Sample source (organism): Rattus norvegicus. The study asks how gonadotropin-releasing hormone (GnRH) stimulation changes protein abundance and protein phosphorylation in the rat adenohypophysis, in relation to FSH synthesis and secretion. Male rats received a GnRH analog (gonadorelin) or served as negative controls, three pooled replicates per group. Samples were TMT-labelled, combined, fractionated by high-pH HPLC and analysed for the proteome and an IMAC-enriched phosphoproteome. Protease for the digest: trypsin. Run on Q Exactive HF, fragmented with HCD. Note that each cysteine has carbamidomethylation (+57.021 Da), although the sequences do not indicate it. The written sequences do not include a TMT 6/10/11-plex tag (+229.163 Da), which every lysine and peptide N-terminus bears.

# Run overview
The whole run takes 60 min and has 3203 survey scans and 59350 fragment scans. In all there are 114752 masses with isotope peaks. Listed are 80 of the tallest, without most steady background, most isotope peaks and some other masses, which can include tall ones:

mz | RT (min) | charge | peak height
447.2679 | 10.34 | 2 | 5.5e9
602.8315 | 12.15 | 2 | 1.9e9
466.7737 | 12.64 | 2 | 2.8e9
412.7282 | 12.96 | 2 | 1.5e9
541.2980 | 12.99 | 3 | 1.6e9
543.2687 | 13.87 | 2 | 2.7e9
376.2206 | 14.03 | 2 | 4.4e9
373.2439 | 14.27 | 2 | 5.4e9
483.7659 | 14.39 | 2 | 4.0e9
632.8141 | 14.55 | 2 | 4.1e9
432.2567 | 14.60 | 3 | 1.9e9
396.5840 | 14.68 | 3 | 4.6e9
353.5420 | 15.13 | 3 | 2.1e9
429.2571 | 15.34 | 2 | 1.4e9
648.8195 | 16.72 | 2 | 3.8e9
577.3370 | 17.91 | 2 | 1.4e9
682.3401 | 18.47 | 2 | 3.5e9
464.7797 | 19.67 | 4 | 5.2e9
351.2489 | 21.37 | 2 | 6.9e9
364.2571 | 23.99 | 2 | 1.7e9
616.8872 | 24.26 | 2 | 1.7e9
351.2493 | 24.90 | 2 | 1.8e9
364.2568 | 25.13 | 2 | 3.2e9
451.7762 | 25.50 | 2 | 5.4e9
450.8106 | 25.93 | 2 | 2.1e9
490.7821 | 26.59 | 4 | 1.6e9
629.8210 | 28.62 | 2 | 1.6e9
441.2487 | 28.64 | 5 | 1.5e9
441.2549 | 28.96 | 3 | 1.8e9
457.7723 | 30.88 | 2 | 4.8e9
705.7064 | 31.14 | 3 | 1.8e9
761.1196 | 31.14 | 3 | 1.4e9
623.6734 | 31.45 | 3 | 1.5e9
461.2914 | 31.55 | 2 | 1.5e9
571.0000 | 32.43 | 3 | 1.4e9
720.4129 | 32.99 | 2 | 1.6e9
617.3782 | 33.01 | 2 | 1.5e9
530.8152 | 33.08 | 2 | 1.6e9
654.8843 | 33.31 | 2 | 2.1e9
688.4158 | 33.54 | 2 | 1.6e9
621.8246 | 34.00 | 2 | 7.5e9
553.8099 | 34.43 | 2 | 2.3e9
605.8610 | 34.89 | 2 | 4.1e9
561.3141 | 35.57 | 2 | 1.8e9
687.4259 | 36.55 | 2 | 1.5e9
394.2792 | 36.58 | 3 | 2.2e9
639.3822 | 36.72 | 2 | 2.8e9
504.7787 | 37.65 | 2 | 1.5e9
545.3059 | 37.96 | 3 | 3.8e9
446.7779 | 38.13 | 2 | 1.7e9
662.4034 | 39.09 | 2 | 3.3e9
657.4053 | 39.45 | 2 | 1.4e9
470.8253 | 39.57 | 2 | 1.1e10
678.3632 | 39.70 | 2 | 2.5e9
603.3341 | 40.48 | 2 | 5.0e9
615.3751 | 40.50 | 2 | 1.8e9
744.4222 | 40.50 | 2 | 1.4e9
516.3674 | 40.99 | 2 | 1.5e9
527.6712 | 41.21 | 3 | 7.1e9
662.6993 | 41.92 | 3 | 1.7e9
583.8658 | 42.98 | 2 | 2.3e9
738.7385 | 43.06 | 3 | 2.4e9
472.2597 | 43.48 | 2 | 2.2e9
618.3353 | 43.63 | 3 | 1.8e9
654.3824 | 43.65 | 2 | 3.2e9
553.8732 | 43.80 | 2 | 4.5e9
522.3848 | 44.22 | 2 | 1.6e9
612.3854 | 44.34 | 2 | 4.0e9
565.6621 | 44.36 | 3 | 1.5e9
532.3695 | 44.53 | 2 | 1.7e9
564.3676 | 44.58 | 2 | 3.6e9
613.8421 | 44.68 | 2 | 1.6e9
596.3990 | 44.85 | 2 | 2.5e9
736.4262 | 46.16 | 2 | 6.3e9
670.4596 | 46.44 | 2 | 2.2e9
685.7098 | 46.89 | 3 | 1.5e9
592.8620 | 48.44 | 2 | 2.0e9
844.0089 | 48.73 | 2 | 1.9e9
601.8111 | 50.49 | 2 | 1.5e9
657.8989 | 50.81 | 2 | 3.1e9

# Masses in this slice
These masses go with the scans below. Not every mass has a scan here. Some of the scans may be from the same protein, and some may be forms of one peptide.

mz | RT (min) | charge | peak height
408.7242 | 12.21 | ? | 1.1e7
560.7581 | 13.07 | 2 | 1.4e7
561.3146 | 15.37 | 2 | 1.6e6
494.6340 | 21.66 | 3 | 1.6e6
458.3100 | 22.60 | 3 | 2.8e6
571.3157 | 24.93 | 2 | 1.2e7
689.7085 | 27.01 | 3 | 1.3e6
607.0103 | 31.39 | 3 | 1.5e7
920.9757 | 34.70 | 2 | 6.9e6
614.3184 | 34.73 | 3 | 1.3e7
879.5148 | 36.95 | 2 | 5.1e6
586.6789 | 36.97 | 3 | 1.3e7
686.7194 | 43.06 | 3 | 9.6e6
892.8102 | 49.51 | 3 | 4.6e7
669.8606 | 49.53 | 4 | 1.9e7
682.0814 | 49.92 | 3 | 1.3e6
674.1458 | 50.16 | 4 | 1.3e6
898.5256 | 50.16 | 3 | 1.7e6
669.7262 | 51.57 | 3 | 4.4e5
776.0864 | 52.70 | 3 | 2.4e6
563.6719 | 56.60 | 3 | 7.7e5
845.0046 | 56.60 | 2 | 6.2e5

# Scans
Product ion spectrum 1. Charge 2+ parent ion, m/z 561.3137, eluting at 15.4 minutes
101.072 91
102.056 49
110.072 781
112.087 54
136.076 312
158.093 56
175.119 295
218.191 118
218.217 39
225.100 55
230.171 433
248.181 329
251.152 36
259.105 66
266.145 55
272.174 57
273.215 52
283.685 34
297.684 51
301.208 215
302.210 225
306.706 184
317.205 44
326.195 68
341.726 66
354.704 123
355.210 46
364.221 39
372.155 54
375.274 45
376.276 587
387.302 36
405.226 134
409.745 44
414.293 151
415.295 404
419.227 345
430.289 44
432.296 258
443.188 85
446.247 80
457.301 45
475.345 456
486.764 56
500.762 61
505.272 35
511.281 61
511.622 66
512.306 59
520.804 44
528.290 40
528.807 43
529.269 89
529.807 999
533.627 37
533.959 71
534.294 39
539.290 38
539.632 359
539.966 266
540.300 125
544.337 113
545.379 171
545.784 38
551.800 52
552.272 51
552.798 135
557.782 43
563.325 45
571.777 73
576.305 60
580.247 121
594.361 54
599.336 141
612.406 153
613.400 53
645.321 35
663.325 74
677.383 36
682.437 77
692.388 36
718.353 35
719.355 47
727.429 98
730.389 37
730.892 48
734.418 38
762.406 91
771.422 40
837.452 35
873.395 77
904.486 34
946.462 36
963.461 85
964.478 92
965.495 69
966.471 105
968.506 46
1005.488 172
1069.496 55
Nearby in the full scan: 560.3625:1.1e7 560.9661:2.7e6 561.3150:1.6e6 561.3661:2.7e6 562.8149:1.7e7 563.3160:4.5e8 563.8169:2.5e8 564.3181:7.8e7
Annotated peaks: no ion series assigned
Candidate: no peptide assigned

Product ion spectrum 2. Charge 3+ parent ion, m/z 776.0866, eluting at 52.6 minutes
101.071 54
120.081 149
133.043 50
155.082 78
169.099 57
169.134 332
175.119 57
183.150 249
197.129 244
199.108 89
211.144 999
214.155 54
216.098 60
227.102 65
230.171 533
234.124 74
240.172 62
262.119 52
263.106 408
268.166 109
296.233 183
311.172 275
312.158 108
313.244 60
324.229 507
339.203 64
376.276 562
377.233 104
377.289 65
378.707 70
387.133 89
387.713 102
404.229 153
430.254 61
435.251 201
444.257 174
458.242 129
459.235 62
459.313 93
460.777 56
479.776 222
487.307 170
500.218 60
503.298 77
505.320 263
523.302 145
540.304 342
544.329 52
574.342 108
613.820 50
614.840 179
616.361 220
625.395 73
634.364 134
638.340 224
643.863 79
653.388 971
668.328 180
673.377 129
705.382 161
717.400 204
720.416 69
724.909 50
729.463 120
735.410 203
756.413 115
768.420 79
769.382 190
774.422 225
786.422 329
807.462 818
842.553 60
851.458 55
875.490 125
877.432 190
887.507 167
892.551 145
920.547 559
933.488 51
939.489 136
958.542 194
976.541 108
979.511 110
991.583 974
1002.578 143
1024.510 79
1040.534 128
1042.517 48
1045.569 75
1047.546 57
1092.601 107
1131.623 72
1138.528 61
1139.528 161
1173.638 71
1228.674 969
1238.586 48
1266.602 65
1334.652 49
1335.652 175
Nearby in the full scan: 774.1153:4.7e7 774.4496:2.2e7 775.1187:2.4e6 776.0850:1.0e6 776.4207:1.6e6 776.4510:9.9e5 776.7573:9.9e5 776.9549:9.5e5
Annotated peaks: 376.276 = y1 | 638.340 = y3 | 769.382 = y4 | 939.489 = y6 | 1040.534 = y7 | 544.329 = b3 | 673.377 = b4 | 774.422 = b5 | 887.507 = b6 | 958.542 = b7 | 1045.569 = b8 | 1173.638 = b9 | 459.313 = y2-CH4SO | 574.342 = y3-CH4SO | 705.382 = y4-CH4SO | 875.490 = y6-CH4SO | 976.541 = y7-CH4SO | 756.413 = b5-H2O | 101.071 = imm Q | 230.171 = tag ion
Candidate: SQVETLASQLTGLMDM[Oxidation]K
Certainty: probable
Other contenders: -

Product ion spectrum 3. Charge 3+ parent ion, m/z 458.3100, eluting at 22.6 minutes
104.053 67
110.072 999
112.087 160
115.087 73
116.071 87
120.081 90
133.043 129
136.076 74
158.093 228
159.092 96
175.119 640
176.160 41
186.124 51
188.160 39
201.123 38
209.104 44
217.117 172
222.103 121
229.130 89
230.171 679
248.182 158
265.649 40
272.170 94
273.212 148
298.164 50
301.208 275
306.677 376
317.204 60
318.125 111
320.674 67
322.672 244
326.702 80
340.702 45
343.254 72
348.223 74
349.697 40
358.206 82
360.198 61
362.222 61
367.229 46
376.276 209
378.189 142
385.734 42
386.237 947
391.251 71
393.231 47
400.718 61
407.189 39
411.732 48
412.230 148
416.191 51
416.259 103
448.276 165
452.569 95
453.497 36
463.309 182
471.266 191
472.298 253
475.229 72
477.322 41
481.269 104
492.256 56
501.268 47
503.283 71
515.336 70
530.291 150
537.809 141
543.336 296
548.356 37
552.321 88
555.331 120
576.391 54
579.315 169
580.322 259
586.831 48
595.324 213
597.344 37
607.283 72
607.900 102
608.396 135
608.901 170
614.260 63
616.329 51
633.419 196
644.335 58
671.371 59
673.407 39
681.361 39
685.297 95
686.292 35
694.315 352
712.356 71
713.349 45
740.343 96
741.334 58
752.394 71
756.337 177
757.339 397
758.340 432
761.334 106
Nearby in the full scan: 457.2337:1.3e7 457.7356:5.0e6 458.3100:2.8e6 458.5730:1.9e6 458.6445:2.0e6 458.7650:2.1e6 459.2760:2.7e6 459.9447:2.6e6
Annotated peaks: no ion series assigned
Candidate: unassigned

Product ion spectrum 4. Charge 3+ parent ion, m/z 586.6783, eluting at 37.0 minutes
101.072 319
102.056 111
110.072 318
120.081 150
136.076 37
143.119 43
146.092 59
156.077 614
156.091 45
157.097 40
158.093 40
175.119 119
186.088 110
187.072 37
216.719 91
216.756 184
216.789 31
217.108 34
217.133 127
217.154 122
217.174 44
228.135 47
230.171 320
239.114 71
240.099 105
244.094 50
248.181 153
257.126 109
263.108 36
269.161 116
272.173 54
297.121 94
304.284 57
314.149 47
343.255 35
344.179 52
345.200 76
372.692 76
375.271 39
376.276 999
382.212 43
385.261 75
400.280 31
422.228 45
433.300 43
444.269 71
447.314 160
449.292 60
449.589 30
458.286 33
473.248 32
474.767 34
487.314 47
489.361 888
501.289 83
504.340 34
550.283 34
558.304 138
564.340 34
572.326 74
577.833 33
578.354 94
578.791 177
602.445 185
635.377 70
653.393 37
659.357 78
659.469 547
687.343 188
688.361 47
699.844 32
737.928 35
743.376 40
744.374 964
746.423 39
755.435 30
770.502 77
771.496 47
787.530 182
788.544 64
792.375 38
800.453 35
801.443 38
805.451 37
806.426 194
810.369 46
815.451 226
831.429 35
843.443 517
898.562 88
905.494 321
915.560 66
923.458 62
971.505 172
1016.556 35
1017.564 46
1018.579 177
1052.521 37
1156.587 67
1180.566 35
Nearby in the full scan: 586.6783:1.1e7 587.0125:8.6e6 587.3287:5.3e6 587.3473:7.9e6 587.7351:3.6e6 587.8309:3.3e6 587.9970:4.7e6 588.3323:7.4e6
Annotated peaks: 376.276 = y1 | 489.361 = y2 | 602.445 = y3 | 659.469 = y4 | 787.530 = y5 | 345.200 = b1 | 444.269 = b2 | 501.289 = b3 | 558.304 = b4 | 687.343 = b5 | 744.374 = b6 | 843.443 = b7 | 971.505 = b8 | 1156.587 = b10 | 770.502 = y5-NH3 | 898.562 = y6-NH3 | 659.357 = a5 | 815.451 = a7 | 157.097 = int VG | 158.093 = int QG-CO | 186.088 = int QG | 187.072 = int GE | 228.135 = int VQ | 244.094 = int GGE | 257.126 = int QQ | 314.149 = int QQG | 101.072 = imm Q | 102.056 = imm E | 230.171 = tag ion
Candidate: DVGGEGVQQGLLK
Certainty: secure
Other contenders: -

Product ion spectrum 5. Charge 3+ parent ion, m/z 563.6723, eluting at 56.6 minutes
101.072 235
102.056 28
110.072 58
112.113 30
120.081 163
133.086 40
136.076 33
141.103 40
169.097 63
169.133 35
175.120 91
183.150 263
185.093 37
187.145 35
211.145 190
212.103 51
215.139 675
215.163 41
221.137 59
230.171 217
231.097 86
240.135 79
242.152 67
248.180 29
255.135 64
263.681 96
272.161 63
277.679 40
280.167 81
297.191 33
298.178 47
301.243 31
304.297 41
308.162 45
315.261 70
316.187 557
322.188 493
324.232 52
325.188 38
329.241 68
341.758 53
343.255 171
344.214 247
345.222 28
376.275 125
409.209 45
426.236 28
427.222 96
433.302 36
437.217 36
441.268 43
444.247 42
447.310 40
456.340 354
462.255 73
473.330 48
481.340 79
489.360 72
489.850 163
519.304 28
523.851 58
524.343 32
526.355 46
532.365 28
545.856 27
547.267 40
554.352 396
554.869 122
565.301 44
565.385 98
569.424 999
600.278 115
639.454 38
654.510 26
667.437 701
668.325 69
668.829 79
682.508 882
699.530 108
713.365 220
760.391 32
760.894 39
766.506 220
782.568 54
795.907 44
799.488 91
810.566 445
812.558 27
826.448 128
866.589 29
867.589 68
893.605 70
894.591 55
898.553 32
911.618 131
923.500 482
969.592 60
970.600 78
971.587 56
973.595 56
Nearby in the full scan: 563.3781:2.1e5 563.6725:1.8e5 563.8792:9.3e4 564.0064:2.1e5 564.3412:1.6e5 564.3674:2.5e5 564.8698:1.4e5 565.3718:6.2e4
Annotated peaks: 175.120 = y1 | 322.188 = y2 | 437.217 = y3 | 600.278 = y4 | 713.365 = y5 | 826.448 = y6 | 923.500 = y7 | 462.255 = y7^2+ | 344.214 = b1 | 441.268 = b2 | 554.352 = b3 | 667.437 = b4 | 766.506 = b5 | 526.355 = a3 | 324.232 = int PLL | 120.081 = imm F | 136.076 = imm Y | 230.171 = tag ion
Candidate: NPLLVPLLYDFR
Certainty: secure
Other contenders: -

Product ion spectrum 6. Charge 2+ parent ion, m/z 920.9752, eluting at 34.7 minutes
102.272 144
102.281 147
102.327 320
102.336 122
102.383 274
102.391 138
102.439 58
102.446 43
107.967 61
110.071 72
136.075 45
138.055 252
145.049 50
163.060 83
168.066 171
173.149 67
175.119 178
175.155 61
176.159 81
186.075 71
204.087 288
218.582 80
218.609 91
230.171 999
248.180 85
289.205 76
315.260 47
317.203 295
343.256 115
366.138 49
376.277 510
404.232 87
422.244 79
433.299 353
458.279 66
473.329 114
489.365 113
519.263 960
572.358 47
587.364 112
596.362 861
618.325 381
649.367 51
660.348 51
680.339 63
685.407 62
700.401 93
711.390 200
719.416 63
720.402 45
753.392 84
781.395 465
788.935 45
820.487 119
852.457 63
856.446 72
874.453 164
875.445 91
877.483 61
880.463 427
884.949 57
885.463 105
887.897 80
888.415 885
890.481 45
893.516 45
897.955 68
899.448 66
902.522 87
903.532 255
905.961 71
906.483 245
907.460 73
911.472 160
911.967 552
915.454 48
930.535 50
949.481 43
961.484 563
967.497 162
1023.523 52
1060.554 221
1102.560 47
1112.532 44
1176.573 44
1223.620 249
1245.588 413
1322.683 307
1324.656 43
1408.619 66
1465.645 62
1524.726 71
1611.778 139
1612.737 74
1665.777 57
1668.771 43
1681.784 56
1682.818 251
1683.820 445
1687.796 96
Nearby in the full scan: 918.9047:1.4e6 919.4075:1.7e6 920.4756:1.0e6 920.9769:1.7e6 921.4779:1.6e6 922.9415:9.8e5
Annotated peaks: 376.277 = y1 | 433.299 = y2 | 596.362 = y3 | 711.390 = y4 | 874.453 = y5 | 961.484 = y6 | 1060.554 = y7 | 1223.620 = y8 | 1322.683 = y9 | 317.203 = b1 | 404.232 = b2 | 519.263 = b3 | 618.325 = b4 | 781.395 = b5 | 880.463 = b6 | 967.497 = b7 | 1245.588 = b9 | 856.446 = y5-H2O | 949.481 = b7-H2O | 289.205 = a1 | 911.967 = prec-H2O^2+ | 136.075 = imm Y | 230.171 = tag ion
Candidate: SSDVYVSYDYGK
Certainty: secure
Other contenders: -

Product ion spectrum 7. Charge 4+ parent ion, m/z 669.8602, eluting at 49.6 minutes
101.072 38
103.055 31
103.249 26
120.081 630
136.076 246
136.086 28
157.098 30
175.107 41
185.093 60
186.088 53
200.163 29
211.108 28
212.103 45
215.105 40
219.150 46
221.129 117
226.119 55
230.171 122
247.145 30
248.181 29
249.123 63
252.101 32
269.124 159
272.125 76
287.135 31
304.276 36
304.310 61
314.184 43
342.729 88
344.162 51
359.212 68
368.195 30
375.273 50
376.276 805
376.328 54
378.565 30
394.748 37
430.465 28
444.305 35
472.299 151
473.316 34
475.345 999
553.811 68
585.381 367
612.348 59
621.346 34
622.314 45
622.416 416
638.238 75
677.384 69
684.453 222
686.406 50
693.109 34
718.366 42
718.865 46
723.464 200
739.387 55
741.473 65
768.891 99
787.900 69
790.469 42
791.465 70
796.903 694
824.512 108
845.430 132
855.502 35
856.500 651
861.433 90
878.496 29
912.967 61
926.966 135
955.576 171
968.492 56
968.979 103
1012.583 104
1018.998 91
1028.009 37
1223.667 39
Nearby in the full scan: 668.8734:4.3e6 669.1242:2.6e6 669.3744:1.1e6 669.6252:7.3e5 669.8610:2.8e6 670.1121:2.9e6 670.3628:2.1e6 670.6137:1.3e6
Annotated peaks: 376.276 = y1 | 475.345 = y2 | 622.416 = y3 | 723.464 = y4 | 824.512 = y5 | 718.366 = y10^2+ | 768.891 = y11^2+ | 861.433 = y13^2+ | 968.492 = y15^2+ | 359.212 = b1 | 472.299 = b2 | 585.381 = b3 | 684.453 = b4 | 741.473 = b5 | 856.500 = b6 | 955.576 = b7 | 1012.583 = b8 | 1223.667 = b10-H2O | 444.305 = a2 | 157.098 = int VG | 186.088 = int GQ | 215.105 = int DV | 219.150 = int FV-CO | 221.129 = int TF-CO | 247.145 = int FV | 249.123 = int TF | 269.124 = int GQT-H2O | 272.125 = int VGD | 287.135 = int GQT | 101.072 = imm Q | 120.081 = imm F | 136.076 = imm Y | 230.171 = tag ion | 718.865 = y10^2+ isotope
Candidate: EILVGDVGQTVDDPYTTFVK plus a sodium ion in place of a proton (+21.982 Da), site not determined
Certainty: probable
Other contenders: -

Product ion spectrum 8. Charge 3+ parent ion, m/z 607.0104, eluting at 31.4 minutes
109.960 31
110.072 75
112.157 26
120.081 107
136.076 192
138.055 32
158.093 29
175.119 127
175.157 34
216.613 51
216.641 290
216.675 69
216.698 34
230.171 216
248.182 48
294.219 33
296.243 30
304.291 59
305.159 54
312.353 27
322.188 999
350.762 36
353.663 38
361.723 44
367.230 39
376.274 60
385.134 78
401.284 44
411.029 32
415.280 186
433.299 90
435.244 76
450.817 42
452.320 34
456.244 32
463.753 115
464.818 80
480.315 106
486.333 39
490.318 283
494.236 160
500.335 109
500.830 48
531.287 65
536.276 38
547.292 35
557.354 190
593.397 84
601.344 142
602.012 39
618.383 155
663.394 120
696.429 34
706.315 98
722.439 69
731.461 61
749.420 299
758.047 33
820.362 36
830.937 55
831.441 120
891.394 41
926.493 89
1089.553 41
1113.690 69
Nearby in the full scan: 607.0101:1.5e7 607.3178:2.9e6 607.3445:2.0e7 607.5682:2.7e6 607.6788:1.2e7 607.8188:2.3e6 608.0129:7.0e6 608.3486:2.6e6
Annotated peaks: 175.119 = y1 | 322.188 = y2 | 494.236 = y4 | 706.315 = y6 | 353.663 = y6^2+ | 820.362 = y7 | 891.394 = y8 | 294.219 = b1^2+ | 350.762 = b2^2+ | 415.280 = b3^2+ | 464.818 = b4^2+ | 500.335 = b5^2+ | 1113.690 = b6 | 557.354 = b6^2+ | 663.394 = b8^2+ | 749.420 = b10^2+ | 158.093 = y1-NH3 | 305.159 = y2-NH3 | 601.344 = prec-NH3^3+ | 385.134 = int PDGD | 120.081 = imm F | 230.171 = tag ion
Candidate: KIEVANPDGDFR
Certainty: secure
Other contenders: -

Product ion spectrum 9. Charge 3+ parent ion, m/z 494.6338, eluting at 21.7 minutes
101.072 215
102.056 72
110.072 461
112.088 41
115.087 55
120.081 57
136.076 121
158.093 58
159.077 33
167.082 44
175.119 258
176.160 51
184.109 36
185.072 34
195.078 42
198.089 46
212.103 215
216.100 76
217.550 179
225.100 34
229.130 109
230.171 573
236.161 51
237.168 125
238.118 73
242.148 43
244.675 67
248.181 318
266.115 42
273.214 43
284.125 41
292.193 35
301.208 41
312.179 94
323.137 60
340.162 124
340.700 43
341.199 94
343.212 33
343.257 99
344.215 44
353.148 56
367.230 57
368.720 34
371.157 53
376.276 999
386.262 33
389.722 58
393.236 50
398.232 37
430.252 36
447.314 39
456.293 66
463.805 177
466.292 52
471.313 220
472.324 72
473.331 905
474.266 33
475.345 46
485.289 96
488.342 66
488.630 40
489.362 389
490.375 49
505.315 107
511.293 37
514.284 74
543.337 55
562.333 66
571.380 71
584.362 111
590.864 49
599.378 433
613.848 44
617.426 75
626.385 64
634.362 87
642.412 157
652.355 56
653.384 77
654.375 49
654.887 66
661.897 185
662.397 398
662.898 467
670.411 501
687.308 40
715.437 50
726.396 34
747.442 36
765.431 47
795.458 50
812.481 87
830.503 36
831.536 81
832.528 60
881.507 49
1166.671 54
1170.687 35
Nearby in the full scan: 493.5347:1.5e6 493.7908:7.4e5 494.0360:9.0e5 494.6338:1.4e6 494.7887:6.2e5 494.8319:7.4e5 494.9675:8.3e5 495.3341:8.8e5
Annotated peaks: 376.276 = y1 | 473.331 = y2 | 237.168 = y2^2+ | 715.437 = y4 | 812.481 = y5 | 343.257 = b1 | 471.313 = b2 | 599.378 = b3 | 670.411 = b4 | 881.507 = b6 | 584.362 = y3-NH3 | 795.458 = y5-NH3 | 398.232 = y5-NH3^2+ | 653.384 = b4-NH3 | 571.380 = a3 | 642.412 = a4 | 488.630 = prec-H2O^3+ | 340.162 = int PNQ | 101.072 = imm Q | 230.171 = tag ion
Candidate: LQQAPNQPK
Certainty: secure
Other contenders: -

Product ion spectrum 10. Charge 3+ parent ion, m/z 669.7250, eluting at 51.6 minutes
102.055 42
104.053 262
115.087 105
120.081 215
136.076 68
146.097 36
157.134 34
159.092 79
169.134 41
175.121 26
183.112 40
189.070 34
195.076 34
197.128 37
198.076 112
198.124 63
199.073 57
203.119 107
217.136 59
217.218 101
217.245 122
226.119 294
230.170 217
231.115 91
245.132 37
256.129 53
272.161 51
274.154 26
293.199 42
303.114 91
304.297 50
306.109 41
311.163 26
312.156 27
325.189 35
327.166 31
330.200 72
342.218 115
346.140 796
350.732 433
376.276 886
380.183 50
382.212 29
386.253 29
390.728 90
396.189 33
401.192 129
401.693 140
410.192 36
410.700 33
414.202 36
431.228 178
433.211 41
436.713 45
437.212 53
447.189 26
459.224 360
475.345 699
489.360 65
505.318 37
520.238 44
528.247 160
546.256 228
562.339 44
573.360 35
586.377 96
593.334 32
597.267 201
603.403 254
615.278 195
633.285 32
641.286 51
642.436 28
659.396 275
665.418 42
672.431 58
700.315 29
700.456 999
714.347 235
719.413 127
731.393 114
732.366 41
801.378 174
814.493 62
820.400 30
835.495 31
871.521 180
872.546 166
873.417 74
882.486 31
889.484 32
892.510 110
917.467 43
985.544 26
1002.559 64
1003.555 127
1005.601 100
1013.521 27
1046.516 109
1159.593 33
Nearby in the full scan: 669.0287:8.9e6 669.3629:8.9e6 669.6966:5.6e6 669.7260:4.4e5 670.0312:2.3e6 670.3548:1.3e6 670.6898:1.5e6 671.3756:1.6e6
Annotated peaks: 376.276 = y1 | 505.318 = y2 | 562.339 = y3 | 659.396 = y4 | 330.200 = y4^2+ | 889.484 = y6 | 1002.559 = y7 | 573.360 = b3 | 672.431 = b4 | 835.495 = b5 | 892.510 = b6 | 1005.601 = b7 | 985.544 = y7-NH3 | 102.055 = imm E | 120.081 = imm F | 136.076 = imm Y | 230.170 = tag ion
Candidate: PVFVYGLLTEPGEK
Certainty: secure
Other contenders: -

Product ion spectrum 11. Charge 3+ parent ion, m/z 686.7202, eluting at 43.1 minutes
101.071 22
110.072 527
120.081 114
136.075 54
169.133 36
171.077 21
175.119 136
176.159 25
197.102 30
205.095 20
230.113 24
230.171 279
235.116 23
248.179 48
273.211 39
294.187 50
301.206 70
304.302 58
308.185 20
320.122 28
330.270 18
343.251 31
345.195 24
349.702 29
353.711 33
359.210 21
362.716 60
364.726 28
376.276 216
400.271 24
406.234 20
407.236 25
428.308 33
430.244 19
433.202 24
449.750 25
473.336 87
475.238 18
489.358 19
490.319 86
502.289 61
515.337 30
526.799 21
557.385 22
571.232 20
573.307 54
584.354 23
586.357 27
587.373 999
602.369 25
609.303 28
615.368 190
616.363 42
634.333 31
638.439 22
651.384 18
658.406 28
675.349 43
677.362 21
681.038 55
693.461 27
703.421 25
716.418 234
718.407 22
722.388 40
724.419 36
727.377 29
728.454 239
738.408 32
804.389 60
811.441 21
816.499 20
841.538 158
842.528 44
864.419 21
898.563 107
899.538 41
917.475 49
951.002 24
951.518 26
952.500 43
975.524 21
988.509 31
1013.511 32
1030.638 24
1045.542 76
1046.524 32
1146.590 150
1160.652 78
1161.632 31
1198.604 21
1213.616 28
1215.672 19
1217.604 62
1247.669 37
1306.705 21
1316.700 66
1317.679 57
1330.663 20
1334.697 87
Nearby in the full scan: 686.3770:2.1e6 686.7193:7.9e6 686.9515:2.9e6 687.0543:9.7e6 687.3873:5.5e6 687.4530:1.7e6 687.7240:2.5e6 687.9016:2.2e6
Annotated peaks: 376.276 = y1 | 490.319 = y2 | 587.373 = y3 | 294.187 = y3^2+ | 724.419 = y4 | 362.716 = y4^2+ | 406.234 = y5^2+ | 449.750 = y6^2+ | 1013.511 = y7 | 1217.604 = y9 | 609.303 = y9^2+ | 722.388 = y11^2+ | 301.206 = b1 | 502.289 = b3 | 615.368 = b4 | 728.454 = b5 | 841.538 = b6 | 898.563 = b7 | 1160.652 = b9 | 1247.669 = b10 | 1334.697 = b11 | 1316.700 = b11-H2O | 1317.679 = b11-NH3 | 727.377 = b12-H2O^2+ | 273.211 = a1 | 681.038 = prec-NH3^3+ | 205.095 = int GF | 235.116 = int HP | 320.122 = int GFD | 110.072 = imm H | 120.081 = imm F | 230.171 = tag ion
Candidate: ASNLLLGFDSSHPNK
Certainty: secure
Other contenders: -

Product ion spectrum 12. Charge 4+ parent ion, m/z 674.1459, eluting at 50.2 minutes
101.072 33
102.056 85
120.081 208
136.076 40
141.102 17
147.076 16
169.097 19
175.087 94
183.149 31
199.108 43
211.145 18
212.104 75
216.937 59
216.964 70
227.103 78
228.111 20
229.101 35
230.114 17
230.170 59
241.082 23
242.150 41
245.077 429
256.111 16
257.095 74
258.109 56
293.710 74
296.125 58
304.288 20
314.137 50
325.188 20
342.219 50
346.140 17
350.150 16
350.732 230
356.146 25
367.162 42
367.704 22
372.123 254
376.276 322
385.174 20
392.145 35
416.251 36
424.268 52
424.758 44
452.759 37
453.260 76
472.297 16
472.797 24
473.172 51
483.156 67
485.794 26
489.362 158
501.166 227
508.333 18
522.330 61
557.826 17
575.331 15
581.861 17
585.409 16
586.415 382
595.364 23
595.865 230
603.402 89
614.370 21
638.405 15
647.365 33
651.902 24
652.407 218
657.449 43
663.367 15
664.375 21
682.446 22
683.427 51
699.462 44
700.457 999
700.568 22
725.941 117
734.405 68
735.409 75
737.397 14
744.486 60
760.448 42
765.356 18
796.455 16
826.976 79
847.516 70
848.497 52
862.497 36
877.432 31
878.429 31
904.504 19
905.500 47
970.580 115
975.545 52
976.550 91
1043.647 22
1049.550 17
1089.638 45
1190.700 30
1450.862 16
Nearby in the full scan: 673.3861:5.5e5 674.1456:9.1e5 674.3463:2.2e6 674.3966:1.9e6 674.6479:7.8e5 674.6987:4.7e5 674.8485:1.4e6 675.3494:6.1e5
Annotated peaks: 376.276 = y1 | 489.362 = y2 | 586.415 = y3 | 293.710 = y3^2+ | 657.449 = y4 | 744.486 = y5 | 970.580 = y7 | 485.794 = y7^2+ | 416.251 = b3^2+ | 472.797 = b4^2+ | 1043.647 = b5 | 522.330 = b5^2+ | 595.865 = b6^2+ | 652.407 = b7^2+ | 1450.862 = b8 | 725.941 = b8^2+ | 826.976 = b9^2+ | 862.497 = b10^2+ | 975.545 = b12^2+ | 296.125 = int PES-H2O | 314.137 = int PES | 385.174 = int APES | 102.056 = imm E | 120.081 = imm F | 230.170 = tag ion
Candidate: KEDLVFIFW[Oxidation]APESAPLK
Certainty: probable
Other contenders: -

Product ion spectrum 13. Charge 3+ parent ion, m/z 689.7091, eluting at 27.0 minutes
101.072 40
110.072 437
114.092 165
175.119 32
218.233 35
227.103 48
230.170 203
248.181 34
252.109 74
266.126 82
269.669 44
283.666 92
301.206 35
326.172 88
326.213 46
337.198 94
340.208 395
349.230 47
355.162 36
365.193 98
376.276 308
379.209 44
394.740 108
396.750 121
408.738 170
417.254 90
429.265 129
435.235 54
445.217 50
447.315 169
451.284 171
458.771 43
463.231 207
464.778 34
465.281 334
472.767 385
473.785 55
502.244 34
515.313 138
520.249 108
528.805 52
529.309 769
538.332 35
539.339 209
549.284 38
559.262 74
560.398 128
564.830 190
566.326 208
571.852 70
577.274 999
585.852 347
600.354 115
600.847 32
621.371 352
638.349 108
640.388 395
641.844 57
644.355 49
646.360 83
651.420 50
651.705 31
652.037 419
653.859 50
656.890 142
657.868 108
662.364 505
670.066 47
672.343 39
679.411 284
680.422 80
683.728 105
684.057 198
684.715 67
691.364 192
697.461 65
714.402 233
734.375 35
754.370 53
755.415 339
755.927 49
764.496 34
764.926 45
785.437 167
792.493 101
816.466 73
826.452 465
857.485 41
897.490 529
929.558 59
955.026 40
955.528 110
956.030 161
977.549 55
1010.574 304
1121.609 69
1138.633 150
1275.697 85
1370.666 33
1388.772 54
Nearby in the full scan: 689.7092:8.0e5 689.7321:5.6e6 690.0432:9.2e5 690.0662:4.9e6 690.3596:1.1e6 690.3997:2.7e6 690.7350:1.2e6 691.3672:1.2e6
Annotated peaks: 376.276 = y1 | 447.315 = y2 | 560.398 = y3 | 697.461 = y4 | 349.230 = y4^2+ | 857.485 = y5 | 528.805 = y7^2+ | 641.844 = y9^2+ | 734.375 = y11^2+ | 600.354 = b3 | 714.402 = b4 | 785.437 = b5 | 1370.666 = b10 | 754.370 = b11^2+ | 680.422 = y4-NH3 | 101.072 = imm Q | 110.072 = imm H | 230.170 = tag ion
Candidate: EIQNAPEQACHLAK
Certainty: probable
Other contenders: -

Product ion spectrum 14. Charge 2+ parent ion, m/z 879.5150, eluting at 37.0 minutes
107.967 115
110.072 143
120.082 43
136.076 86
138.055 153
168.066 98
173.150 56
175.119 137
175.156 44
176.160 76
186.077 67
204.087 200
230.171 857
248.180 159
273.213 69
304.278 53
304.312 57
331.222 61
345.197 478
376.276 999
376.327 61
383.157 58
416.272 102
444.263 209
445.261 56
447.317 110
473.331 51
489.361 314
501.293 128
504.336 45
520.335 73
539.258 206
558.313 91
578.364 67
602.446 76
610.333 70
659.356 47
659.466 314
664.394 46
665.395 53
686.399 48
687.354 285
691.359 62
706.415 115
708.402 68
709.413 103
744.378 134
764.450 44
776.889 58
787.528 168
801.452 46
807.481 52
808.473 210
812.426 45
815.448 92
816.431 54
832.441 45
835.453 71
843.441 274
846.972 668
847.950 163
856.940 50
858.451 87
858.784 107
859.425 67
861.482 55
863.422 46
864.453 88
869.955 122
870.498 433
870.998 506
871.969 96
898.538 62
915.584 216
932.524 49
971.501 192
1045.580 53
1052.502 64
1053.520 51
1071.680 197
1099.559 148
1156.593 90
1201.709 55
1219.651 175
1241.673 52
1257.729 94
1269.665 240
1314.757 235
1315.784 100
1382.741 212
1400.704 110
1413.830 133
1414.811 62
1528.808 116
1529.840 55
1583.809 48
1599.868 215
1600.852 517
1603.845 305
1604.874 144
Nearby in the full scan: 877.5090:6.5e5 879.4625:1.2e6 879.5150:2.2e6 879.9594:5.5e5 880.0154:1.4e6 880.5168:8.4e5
The same neutral mass as scan 4, in a different charge state and at about the same time. Shared peaks include scan 4's b7, b8, b10, y1, y2, y3, y4 and y5.
Annotated peaks: 376.276 = y1 | 489.361 = y2 | 602.446 = y3 | 659.466 = y4 | 787.528 = y5 | 915.584 = y6 | 1071.680 = y8 | 1257.729 = y10 | 1314.757 = y11 | 1413.830 = y12 | 345.197 = b1 | 444.263 = b2 | 501.293 = b3 | 558.313 = b4 | 687.354 = b5 | 744.378 = b6 | 843.441 = b7 | 971.501 = b8 | 1099.559 = b9 | 1156.593 = b10 | 1269.665 = b11 | 1382.741 = b12 | 416.272 = a2 | 659.356 = a5 | 815.448 = a7 | 1241.673 = a11 | 870.498 = prec-H2O^2+ | 870.998 = prec-NH3^2+ | 230.171 = tag ion
Candidate: DVGGEGVQQGLLK
Certainty: secure
Other contenders: -

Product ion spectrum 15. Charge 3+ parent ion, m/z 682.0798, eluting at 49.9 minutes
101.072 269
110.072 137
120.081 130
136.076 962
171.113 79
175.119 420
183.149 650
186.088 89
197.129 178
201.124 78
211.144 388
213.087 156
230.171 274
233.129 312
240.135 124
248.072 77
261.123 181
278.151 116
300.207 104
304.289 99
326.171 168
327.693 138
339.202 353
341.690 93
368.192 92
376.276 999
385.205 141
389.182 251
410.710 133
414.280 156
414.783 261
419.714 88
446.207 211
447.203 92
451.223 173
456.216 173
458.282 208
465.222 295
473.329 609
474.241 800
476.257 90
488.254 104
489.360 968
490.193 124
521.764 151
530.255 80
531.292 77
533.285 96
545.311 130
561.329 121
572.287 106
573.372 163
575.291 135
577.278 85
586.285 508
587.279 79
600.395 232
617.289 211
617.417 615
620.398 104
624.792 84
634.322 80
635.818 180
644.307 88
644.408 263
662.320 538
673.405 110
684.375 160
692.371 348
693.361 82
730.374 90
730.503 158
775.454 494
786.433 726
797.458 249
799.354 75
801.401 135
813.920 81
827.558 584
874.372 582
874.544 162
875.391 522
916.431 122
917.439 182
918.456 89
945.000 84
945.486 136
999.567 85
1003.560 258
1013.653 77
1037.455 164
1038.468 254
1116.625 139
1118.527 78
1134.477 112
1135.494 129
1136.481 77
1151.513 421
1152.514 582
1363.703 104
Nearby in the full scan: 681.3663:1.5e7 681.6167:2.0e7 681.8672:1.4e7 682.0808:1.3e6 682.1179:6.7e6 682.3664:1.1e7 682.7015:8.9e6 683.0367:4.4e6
Annotated peaks: 376.276 = y1 | 473.329 = y2 | 620.398 = y3 | 673.405 = b5 | 999.567 = b8 | 458.282 = y6-NH3^2+ | 101.072 = imm Q | 120.081 = imm F | 230.171 = tag ion
Candidate: SLVSGPTQILAQFPK
Certainty: probable
Other contenders: -
Probable co-eluting peptide: EESSPDYNPYQGISVPLQLK/4 at m/z 681.37, with 488.254 = b2 | 489.360 = y2 | 575.291 = b3 | 617.417 = y3 | 662.320 = b4 | 730.503 = y4 | 827.558 = y5 | 1013.653 = y7 | 1151.513 = b8

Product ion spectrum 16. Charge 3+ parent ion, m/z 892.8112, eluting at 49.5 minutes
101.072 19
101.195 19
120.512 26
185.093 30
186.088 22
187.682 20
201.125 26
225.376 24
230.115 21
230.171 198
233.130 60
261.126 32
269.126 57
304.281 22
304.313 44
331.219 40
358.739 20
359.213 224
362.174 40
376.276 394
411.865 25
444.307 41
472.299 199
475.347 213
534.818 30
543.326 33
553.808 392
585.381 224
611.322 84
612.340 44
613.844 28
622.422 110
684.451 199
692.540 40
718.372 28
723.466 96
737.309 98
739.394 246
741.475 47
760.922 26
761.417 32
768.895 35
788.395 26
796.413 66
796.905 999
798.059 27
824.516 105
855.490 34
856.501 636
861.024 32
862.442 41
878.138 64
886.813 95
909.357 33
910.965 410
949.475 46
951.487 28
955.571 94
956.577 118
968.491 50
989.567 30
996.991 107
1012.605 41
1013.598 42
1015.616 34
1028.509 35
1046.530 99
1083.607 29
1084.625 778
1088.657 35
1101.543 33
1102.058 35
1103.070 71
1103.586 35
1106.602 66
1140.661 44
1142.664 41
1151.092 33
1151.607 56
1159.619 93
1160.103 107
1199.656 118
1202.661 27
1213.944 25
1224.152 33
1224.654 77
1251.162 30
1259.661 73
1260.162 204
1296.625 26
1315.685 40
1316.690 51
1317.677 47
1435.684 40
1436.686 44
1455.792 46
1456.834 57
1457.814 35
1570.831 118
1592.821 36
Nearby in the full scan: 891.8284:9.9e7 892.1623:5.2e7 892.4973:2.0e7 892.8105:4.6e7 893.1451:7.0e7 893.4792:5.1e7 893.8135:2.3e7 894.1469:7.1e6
Same neutral mass and time as scan 7, whose b8, y2, y3, y4, y5, y10^2+, y11^2+ and y15^2+ recur. So this is probably the same peptide, though this scan can't settle it alone.
Annotated peaks: no ion series assigned
Candidate: unknown

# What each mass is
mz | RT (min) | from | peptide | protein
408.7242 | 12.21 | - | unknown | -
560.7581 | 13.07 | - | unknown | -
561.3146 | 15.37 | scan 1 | unknown | -
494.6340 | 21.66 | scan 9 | LQQAPNQPK | Emsy
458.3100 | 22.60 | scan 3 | unknown | -
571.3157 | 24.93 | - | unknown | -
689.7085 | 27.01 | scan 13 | EIQNAPEQACHLAK | Ywhag
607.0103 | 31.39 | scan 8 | KIEVANPDGDFR | Sorl1
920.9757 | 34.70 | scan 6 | SSDVYVSYDYGK | Sorl1
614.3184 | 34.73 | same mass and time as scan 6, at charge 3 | SSDVYVSYDYGK | Sorl1
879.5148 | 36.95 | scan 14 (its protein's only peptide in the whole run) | DVGGEGVQQGLLK | Clpx (rests on one peptide)
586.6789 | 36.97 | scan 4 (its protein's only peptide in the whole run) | DVGGEGVQQGLLK | Clpx (rests on one peptide)
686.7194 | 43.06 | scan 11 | ASNLLLGFDSSHPNK | Sorl1
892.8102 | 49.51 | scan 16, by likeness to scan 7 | EILVGDVGQTVDDPYTTFVK plus a sodium ion in place of a proton (+21.982 Da), site not determined | Cfl1
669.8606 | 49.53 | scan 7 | EILVGDVGQTVDDPYTTFVK with a sodium ion in place of a proton (+21.982 Da); the site is not settled | Cfl1
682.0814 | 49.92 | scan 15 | SLVSGPTQILAQFPK | Emsy
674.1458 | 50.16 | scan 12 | KEDLVFIFW[Oxidation]APESAPLK | Cfl1
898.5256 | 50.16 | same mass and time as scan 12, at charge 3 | KEDLVFIFW[Oxidation]APESAPLK | Cfl1
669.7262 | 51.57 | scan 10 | PVFVYGLLTEPGEK | Sorl1
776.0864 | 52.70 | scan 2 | SQVETLASQLTGLMDM[Oxidation]K | Sorl1
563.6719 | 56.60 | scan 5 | NPLLVPLLYDFR | Setdb1
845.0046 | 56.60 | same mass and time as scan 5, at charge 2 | NPLLVPLLYDFR | Setdb1

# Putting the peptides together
- Scans 2, 6, 8, 10 and 11: 5 peptides of Sortilin-related receptor (Sorl1, P0DSP1). These scans cover residues 132-143, 215-229, 580-593, 855-866 and 992-1008 of its 2215 residues.
- Scans 7 and 12: 2 peptides of Cofilin-1 (Cfl1, P45592). These scans cover residues 54-73 and 96-112 of its 166 residues.
- Scans 9 and 15: 2 peptides of EMSY transcriptional repressor, BRCA2 interacting (Emsy, A0A8I6ATJ6). These scans cover residues 403-417 and 1080-1088 of its 1337 residues.